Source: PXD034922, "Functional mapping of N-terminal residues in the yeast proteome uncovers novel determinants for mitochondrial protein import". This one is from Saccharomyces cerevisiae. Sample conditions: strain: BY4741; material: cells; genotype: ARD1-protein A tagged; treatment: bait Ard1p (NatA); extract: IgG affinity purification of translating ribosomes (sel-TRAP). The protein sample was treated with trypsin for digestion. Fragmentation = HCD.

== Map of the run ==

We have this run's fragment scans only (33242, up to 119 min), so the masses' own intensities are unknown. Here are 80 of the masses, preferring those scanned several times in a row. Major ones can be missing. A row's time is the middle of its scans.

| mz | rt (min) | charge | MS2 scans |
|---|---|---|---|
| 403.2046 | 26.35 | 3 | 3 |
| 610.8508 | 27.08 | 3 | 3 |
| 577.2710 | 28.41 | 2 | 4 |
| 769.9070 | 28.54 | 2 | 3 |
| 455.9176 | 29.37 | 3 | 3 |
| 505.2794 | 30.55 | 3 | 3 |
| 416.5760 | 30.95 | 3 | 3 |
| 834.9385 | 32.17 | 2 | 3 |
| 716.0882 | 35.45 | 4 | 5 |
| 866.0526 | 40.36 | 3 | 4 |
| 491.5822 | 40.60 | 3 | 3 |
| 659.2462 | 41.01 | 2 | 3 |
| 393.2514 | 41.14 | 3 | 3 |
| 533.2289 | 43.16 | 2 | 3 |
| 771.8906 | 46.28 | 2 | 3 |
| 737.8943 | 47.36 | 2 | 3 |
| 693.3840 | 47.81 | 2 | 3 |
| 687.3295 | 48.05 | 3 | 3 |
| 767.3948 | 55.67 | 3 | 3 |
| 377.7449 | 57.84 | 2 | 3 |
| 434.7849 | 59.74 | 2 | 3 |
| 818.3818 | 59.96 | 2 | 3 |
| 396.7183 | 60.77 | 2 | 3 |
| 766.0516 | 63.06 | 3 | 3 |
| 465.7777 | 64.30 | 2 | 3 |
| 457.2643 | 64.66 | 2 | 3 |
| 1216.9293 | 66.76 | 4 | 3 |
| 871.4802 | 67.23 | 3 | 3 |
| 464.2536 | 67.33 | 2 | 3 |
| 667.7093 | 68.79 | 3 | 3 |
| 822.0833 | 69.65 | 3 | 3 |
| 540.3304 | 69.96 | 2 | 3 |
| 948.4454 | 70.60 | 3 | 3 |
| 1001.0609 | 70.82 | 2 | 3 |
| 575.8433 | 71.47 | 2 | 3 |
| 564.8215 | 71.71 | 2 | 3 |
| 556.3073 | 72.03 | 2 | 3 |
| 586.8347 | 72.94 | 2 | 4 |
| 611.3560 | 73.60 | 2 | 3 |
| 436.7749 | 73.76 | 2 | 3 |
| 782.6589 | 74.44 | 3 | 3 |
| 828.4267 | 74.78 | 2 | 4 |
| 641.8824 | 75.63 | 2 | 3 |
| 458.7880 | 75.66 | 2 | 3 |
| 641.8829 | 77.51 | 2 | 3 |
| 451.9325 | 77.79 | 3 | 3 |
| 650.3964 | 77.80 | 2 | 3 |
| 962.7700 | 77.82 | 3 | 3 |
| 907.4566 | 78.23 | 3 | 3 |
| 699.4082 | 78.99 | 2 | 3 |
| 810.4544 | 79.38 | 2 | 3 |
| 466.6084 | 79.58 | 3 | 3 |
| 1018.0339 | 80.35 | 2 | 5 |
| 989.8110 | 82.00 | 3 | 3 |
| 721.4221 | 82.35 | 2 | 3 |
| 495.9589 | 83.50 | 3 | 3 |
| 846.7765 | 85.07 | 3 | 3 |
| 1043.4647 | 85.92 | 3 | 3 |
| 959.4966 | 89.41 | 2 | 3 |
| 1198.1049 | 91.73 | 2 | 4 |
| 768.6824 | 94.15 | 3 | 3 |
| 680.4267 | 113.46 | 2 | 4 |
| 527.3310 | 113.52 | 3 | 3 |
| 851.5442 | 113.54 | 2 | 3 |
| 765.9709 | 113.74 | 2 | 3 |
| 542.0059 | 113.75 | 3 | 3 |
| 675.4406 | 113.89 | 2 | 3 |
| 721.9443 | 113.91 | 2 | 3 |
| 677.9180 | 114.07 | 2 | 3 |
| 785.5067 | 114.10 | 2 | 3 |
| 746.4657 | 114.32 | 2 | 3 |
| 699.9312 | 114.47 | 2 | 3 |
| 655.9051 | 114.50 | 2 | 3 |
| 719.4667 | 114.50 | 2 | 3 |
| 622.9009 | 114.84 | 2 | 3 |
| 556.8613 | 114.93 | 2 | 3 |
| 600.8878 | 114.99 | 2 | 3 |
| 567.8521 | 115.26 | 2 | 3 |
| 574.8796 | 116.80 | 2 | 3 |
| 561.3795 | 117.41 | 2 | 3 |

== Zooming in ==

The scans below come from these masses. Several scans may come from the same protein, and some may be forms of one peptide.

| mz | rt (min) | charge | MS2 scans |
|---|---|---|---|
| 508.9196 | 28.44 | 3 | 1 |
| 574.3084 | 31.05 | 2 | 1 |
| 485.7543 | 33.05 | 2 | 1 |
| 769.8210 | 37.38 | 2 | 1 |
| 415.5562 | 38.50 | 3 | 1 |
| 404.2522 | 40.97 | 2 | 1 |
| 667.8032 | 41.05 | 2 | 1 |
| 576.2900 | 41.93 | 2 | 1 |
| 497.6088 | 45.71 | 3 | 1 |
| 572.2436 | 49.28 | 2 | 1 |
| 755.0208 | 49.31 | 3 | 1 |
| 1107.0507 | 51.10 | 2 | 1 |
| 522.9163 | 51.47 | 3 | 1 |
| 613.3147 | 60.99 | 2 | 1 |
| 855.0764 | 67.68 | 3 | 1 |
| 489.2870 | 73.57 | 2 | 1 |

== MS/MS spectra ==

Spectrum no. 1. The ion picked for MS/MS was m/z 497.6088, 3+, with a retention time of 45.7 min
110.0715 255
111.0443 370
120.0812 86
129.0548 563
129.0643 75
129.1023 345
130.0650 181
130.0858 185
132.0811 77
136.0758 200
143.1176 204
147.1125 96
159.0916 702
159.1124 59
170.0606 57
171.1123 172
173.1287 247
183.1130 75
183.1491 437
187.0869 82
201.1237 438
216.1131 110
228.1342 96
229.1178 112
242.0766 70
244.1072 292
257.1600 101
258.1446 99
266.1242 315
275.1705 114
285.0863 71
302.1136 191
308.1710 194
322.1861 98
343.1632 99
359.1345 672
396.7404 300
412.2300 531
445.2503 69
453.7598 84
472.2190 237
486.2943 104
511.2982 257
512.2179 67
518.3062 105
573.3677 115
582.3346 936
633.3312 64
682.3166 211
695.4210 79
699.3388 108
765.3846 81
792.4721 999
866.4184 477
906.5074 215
Labelled peaks: 147.1125 (y(1) +K), 275.1705 (y(2) +Q), 412.2300 (y(3) +H), 511.2982 (y(4) +V), 582.3346 (y(5) +A), 695.4210 (y(6) +I), 792.4721 (y(7) +P), 396.7404 (y(7)(2+)), 906.5074 (y(8) +N), 453.7598 (y(8)(2+)), 171.1123 (b(2) +IG), 472.2190 (b(4) +WD), 699.3388 (b(6) +LN), 129.1023 (y(1)-H2O), 130.0858 (y(1)-NH3), 257.1600 (y(2)-H2O), 258.1446 (y(2)-NH3), 445.2503 (y(8)-NH3(2+)), 682.3166 (b(6)-NH3), 143.1176 (a(2)), 201.1237 (int DL-CO), 216.1131 (int GW-CO), 228.1342 (int LN), 229.1178 (int DL), 244.1072 (int GW), 266.1242 (int HQ), 302.1136 (int WD), 308.1710 (int AVH), 343.1632 (int DLN), 359.1345 (int GWD), 518.3062 (int PIAVH), 110.0715 (imm(H)), 159.0916 (imm(W))
Rank 1: IGWDLNPIAVHQK (0.99)
Source protein: Probable ATP-dependent RNA helicase DHR1 (ECM16, Q04217)

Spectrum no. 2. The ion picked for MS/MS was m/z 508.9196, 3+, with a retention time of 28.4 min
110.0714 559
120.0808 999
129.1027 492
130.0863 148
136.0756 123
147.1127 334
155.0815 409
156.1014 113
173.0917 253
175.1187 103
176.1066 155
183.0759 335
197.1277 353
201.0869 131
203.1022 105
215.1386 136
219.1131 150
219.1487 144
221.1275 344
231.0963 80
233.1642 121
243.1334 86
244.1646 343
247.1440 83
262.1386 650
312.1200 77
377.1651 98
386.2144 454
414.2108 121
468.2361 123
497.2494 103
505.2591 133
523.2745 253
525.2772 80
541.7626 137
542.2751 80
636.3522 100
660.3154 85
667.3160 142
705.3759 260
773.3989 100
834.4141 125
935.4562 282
Labelled peaks: 147.1127 (y(1) +K), 262.1386 (y(2) +D), 377.1651 (y(3) +D), 505.2591 (y(4) +K), 705.3759 (y(6) +TV), 834.4141 (y(7) +E), 935.4562 (y(8) +T), 468.2361 (y(8)(2+)), 541.7626 (y(9)(2+) +F), 201.0869 (b(2) +EA), 129.1027 (y(1)-H2O), 130.0863 (y(1)-NH3), 183.0759 (b(2)-H2O), 312.1200 (b(3)-H2O), 173.0917 (a(2)), 203.1022 (int TE-CO), 215.1386 (int EI-CO), 231.0963 (int TE), 243.1334 (int EI), 120.0808 (imm(F))
Rank 1: EAEIFTETVKDDK (0.99)
Source protein: BEM1-interacting protein 2 (BOI2, P39969)

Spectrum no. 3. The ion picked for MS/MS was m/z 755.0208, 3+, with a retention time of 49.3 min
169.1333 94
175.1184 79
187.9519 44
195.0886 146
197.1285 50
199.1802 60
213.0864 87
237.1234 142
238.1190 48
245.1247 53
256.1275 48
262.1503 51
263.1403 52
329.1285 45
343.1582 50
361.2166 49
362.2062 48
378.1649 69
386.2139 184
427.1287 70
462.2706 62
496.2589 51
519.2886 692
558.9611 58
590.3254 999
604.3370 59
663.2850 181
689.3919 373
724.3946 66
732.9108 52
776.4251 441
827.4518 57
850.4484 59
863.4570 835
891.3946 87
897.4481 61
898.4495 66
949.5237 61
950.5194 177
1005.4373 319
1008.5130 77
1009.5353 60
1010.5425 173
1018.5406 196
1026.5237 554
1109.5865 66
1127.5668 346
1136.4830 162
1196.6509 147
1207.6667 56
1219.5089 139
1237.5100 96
Labelled peaks: 175.1184 (y(1) +R), 262.1503 (y(2) +S), 361.2166 (y(3) +V), 462.2706 (y(4) +T), 519.2886 (y(5) +G), 590.3254 (y(6) +A), 689.3919 (y(7) +V), 776.4251 (y(8) +S), 863.4570 (y(9) +S), 1026.5237 (y(10) +Y), 1127.5668 (y(11) +T), 195.0886 (b(2) +GH), 663.2850 (b(6)), 891.3946 (b(8) +LD), 1005.4373 (b(9) +N), 1136.4830 (b(10) +M), 245.1247 (y(2)-NH3), 1008.5130 (y(10)-H2O), 1219.5089 (b(11)-H2O), 343.1582 (int LDN)
Rank 1: GHGTYFLDNMTYSSVAGTVSR (0.99)
Source protein: Exosome complex component RRP4 (RRP4, P38792)

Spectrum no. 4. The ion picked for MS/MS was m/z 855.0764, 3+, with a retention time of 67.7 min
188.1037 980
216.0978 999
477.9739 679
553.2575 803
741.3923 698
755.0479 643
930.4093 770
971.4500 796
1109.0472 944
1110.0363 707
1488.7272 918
Labelled peaks: 741.3923 (y(7)), 971.4500 (y(9) +DD), 1488.7272 (y(13)), 1109.0472 (y(20)(2+)), 216.0978 (b(2) +NT), 188.1037 (a(2))
Rank 1: NTMSDIDNALLEFKDDSIGPPDR (0.60)
Source protein: BEM1-interacting protein 2 (BOI2, P39969), if the peptide is right

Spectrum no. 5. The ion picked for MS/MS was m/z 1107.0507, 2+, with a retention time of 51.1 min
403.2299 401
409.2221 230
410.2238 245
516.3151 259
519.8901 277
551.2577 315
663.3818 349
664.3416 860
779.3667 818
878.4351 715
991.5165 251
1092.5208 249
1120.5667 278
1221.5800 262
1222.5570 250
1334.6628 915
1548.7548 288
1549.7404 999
Labelled peaks: -
Rank 1: no confident match

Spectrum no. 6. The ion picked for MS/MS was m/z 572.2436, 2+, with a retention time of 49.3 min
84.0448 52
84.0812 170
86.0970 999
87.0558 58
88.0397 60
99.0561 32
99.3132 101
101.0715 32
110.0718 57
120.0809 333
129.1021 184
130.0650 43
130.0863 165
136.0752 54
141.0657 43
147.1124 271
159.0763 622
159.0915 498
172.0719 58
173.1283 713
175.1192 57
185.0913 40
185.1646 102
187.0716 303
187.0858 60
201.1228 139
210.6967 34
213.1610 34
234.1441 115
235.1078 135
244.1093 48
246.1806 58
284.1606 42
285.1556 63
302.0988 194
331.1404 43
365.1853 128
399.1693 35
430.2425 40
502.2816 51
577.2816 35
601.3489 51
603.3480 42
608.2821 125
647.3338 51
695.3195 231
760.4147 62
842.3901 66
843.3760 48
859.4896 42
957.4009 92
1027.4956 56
Labelled peaks: 147.1124 (y(1) +K), 234.1441 (y(2) +S), 365.1853 (y(3) +M), 608.2821 (y(5) +GW), 695.3195 (y(6) +S), 842.3901 (y(7) +F), 957.4009 (y(8) +D), 187.0716 (b(2) +DA), 302.0988 (b(3) +D), 129.1021 (y(1)-H2O), 130.0863 (y(1)-NH3), 88.0397 (a(1)), 159.0763 (a(2)), 235.1078 (int FS), 244.1093 (int GW), 331.1404 (int SGW), 84.0812 (imm(K-NH3)), 120.0809 (imm(F)), 159.0915 (imm(W))
Rank 1: DADFSGWMSK (0.99)
Source protein: BEM1-interacting protein 2 (BOI2, P39969)

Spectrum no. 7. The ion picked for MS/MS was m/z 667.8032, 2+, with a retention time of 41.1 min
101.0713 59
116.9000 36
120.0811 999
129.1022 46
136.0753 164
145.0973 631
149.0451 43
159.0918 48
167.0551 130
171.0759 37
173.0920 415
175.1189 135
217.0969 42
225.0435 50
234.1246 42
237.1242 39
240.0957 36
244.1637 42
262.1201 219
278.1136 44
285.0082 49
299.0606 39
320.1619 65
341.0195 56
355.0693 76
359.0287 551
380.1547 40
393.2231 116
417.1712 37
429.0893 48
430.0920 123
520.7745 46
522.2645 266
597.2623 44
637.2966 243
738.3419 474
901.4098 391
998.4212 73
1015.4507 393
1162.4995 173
Labelled peaks: 175.1189 (y(1) +R), 393.2231 (y(3) +AF), 522.2645 (y(4) +E), 637.2966 (y(5) +D), 738.3419 (y(6) +T), 901.4098 (y(7) +Y), 1015.4507 (y(8) +N), 1162.4995 (y(9) +F), 173.0920 (b(2) +TA), 320.1619 (b(3) +F), 597.2623 (b(5) +NY), 998.4212 (y(8)-NH3), 417.1712 (b(4)-NH3), 145.0973 (a(2)), 234.1246 (int FN-CO), 262.1201 (int FN), 278.1136 (int NY), 120.0811 (imm(F)), 136.0753 (imm(Y))
Rank 1: TAFNYTDEAFR (0.99)
Source protein: Probable ATP-dependent RNA helicase DHR1 (ECM16, Q04217)

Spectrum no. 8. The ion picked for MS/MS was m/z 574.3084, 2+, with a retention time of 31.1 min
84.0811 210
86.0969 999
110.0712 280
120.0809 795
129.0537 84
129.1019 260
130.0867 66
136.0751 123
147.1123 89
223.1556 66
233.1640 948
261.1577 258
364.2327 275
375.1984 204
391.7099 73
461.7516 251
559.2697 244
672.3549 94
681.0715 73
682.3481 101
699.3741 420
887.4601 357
Labelled peaks: 147.1123 (y(1) +K), 375.1984 (y(3) +NN), 699.3741 (y(6) +PNI), 261.1577 (b(2) +LF), 887.4601 (b(8)), 129.1019 (y(1)-H2O), 130.0867 (y(1)-NH3), 682.3481 (y(6)-NH3), 391.7099 (y(7)-H2O(2+)), 233.1640 (a(2)), 84.0811 (imm(K-NH3)), 86.0969 (imm(L/I)), 120.0809 (imm(F))
Rank 1: LFSTPNINNK (0.99)
Source protein: Vacuolar protein sorting-associated protein 8 (VPS8, P39702)

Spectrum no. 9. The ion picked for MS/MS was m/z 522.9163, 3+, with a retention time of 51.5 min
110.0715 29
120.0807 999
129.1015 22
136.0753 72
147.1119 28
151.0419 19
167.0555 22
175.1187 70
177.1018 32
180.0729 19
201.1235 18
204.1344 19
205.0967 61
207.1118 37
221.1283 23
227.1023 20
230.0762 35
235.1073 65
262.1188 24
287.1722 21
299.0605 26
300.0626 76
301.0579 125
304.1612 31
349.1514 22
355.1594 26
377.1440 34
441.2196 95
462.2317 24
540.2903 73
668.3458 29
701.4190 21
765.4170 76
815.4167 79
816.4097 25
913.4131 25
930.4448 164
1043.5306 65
Labelled peaks: 175.1187 (y(1) +R), 304.1612 (y(2) +E), 441.2196 (y(3) +H), 540.2903 (y(4) +V), 668.3458 (y(5) +Q), 815.4167 (y(6) +F), 930.4448 (y(7) +D), 1043.5306 (y(8) +L), 205.0967 (b(2) +FG), 262.1188 (b(3) +G), 377.1440 (b(4) +D), 913.4131 (y(7)-NH3), 177.1018 (a(2)), 349.1514 (a(4)), 230.0762 (int GGD), 110.0715 (imm(H)), 120.0807 (imm(F))
Rank 1: FGGDFLDFQVHER (0.99)
Source protein: Actin-related protein 7 (ARP7, Q12406)

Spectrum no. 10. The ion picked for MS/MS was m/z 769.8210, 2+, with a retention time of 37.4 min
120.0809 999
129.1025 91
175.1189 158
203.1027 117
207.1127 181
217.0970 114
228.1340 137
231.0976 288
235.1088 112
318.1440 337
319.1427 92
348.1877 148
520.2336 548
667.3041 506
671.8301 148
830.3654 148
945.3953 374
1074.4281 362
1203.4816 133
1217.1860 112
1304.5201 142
Labelled peaks: 348.1877 (y(3) +NSK), 520.2336 (y(5) +GD), 667.3041 (y(6) +F), 830.3654 (y(7) +Y), 945.3953 (y(8) +D), 1074.4281 (y(9) +E), 1203.4816 (y(10) +E), 1304.5201 (y(11) +T), 235.1088 (b(2) +FS), 129.1025 (y(1)-H2O), 217.0970 (b(2)-H2O), 318.1440 (b(3)-H2O), 207.1127 (a(2)), 203.1027 (int TE-CO), 231.0976 (int TE), 120.0809 (imm(F))
Rank 1: FSTEEDYFGDNSK (0.99)
Source protein: BEM1-interacting protein 2 (BOI2, P39969)

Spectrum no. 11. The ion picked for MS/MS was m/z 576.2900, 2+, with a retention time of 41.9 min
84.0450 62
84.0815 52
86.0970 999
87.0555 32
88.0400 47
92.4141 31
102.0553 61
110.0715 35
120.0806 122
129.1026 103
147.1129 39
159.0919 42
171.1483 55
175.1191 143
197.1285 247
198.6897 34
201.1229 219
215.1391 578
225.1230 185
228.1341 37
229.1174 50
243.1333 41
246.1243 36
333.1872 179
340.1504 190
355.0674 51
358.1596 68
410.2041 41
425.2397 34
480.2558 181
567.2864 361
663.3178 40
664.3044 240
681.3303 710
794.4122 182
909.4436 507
Labelled peaks: 175.1191 (y(1) +R), 333.1872 (y(3) +GT), 480.2558 (y(4) +F), 567.2864 (y(5) +S), 681.3303 (y(6) +N), 794.4122 (y(7) +I), 909.4436 (y(8) +D), 243.1333 (b(2) +EL), 358.1596 (b(3) +D), 663.3178 (y(6)-H2O), 664.3044 (y(6)-NH3), 225.1230 (b(2)-H2O), 340.1504 (b(3)-H2O), 102.0553 (a(1)), 215.1391 (a(2)), 201.1229 (int LD-CO), 228.1341 (int IN), 229.1174 (int LD), 84.0450 (imm(E-H2O)), 86.0970 (imm(L/I)), 87.0555 (imm(N)), 88.0400 (imm(D)), 120.0806 (imm(F))
Rank 1: ELDINSFGTR (0.99)
Source protein: BEM1-interacting protein 2 (BOI2, P39969)

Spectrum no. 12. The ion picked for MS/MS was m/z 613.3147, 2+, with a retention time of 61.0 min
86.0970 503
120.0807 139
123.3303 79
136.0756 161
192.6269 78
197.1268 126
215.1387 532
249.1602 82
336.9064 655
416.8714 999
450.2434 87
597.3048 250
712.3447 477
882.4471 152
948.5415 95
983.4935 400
Labelled peaks: 450.2434 (y(4)), 597.3048 (y(5) +F), 712.3447 (y(6) +D), 882.4471 (y(8) +GL), 983.4935 (y(9) +T), 215.1387 (a(2)), 86.0970 (imm(L/I)), 120.0807 (imm(F))
Rank 1: EITGLDFFGAR (0.99)
Source protein: Vacuolar protein sorting-associated protein 8 (VPS8, P39702)

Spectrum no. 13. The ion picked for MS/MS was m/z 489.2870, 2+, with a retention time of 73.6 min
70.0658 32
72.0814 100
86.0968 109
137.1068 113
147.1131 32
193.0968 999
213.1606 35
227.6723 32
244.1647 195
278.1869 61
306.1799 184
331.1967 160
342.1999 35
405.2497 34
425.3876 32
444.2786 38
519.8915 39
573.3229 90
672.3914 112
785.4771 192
Labelled peaks: 147.1131 (y(1) +K), 244.1647 (y(2) +P), 331.1967 (y(3) +S), 444.2786 (y(4) +L), 70.0658 (imm(P)), 86.0968 (imm(L/I))
Rank 1: SILYGLSPK (0.80)
Source protein: Pyrimidine pathway regulatory protein 1 (PPR1, P07272), if the peptide is right

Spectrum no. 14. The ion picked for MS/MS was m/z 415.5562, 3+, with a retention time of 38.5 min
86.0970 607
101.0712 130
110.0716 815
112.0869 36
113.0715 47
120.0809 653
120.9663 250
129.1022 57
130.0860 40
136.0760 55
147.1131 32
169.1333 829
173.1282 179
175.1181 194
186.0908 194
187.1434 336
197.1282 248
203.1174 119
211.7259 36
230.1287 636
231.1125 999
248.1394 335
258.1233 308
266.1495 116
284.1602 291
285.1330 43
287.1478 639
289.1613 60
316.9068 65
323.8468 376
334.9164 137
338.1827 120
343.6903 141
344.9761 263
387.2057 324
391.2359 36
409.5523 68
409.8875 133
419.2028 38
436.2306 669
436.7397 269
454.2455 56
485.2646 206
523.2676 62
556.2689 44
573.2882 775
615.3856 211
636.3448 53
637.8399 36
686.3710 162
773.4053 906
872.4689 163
Labelled peaks: 175.1181 (y(1) +R), 289.1613 (y(2) +N), 436.2306 (y(3) +F), 573.2882 (y(4) +H), 287.1478 (y(4)(2+)), 686.3710 (y(5) +I), 343.6903 (y(5)(2+)), 773.4053 (y(6) +S), 387.2057 (y(6)(2+)), 872.4689 (y(7) +V), 436.7397 (y(7)(2+)), 485.2646 (y(8)(2+) +P), 323.8468 (y(8)(3+)), 419.2028 (y(3)-NH3), 258.1233 (b(2)-H2O), 454.2455 (b(4)-H2O), 101.0712 (a(1)), 248.1394 (a(2)), 409.5523 (precursor-H2O(3+)), 169.1333 (int PV-CO), 197.1282 (int PV), 266.1495 (int PVS-H2O), 284.1602 (int PVS), 285.1330 (int HF), 338.1827 (int SIH), 86.0970 (imm(L/I)), 110.0716 (imm(H)), 112.0869 (imm(R-NH3)), 120.0809 (imm(F))
Rank 1: QFPVSIHFNR (0.99)
Source protein: Probable ATP-dependent RNA helicase DHR1 (ECM16, Q04217)

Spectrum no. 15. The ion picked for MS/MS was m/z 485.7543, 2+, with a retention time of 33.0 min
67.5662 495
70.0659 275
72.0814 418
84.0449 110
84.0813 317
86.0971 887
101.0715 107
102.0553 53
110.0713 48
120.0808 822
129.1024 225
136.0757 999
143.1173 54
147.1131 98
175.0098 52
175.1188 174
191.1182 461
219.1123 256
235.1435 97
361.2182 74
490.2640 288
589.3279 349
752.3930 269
Labelled peaks: 175.1188 (y(1) +R), 361.2182 (y(3) +VS), 490.2640 (y(4) +E), 589.3279 (y(5) +V), 752.3930 (y(6) +Y), 219.1123 (b(2) +AF), 191.1182 (a(2)), 72.0814 (imm(V)), 84.0449 (imm(E-H2O)), 102.0553 (imm(E)), 120.0808 (imm(F)), 136.0757 (imm(Y))
Rank 1: AFYVEVSR (0.99)
Source protein: Probable ATP-dependent RNA helicase DHR1 (ECM16, Q04217)

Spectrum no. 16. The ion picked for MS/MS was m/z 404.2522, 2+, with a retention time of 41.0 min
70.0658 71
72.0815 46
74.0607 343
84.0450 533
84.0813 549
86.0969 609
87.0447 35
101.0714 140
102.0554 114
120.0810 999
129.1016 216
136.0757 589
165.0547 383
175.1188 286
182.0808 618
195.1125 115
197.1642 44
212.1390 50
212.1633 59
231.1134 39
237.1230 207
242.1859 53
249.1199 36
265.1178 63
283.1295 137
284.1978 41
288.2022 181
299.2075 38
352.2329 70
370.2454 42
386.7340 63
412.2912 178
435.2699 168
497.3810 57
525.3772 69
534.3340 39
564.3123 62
Labelled peaks: 182.0808 (y(1) +Y), 283.1295 (y(2) +T), 299.2075 (b(3) +KGL), 412.2912 (b(4) +L), 525.3772 (b(5) +L), 265.1178 (y(2)-H2O), 497.3810 (a(5)), 284.1978 (int GLL), 74.0607 (imm(T)), 84.0813 (imm(K-NH3)), 86.0969 (imm(L/I)), 136.0757 (imm(Y))
Rank 1: KGLLLTY (0.95)
Source protein: Probable ATP-dependent RNA helicase DHR1 (ECM16, Q04217)

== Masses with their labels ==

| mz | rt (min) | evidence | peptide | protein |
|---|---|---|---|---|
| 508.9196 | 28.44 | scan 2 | EAEIFTETVKDDK | BOI2 |
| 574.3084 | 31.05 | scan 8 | LFSTPNINNK | VPS8 |
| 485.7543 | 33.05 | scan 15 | AFYVEVSR | ECM16 |
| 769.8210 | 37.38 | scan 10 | FSTEEDYFGDNSK | BOI2 |
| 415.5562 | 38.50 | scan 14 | QFPVSIHFNR | ECM16 |
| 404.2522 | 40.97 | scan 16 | KGLLLTY | ECM16 |
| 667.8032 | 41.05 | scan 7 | TAFNYTDEAFR | ECM16 |
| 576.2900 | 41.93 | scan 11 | ELDINSFGTR | BOI2 |
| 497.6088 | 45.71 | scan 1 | IGWDLNPIAVHQK | ECM16 |
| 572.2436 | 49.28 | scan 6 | DADFSGWMSK | BOI2 |
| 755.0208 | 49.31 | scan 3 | GHGTYFLDNMTYSSVAGTVSR | RRP4 |
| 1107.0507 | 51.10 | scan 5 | unassigned | - |
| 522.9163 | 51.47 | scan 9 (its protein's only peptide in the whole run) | FGGDFLDFQVHER | ARP7 (rests on one peptide) |
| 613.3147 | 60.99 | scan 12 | EITGLDFFGAR | VPS8 |
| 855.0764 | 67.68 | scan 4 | NTMSDIDNALLEFKDDSIGPPDR (uncertain) | BOI2, if the peptide is right |
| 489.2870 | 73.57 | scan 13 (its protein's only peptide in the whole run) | SILYGLSPK (uncertain) | PPR1, if the peptide is right (rests on one peptide) |

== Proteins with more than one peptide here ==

- Scans 1, 7, 14, 15 and 16: 5 peptides of Probable ATP-dependent RNA helicase DHR1 (ECM16, Q04217). These scans cover residues 373-380, 587-596, 598-608, 1184-1190 and 1227-1239 of its 1267 residues.
- Scans 2, 6, 10 and 11: 4 peptides of BEM1-interacting protein 2 (BOI2, P39969). These scans cover residues 308-317, 705-717, 768-777 and 1022-1034 of its 1040 residues. Scan 4 may belong here too.
- Scans 8 and 12: 2 peptides of Vacuolar protein sorting-associated protein 8 (VPS8, P39702). These scans cover residues 197-207 and 958-967 of its 1274 residues.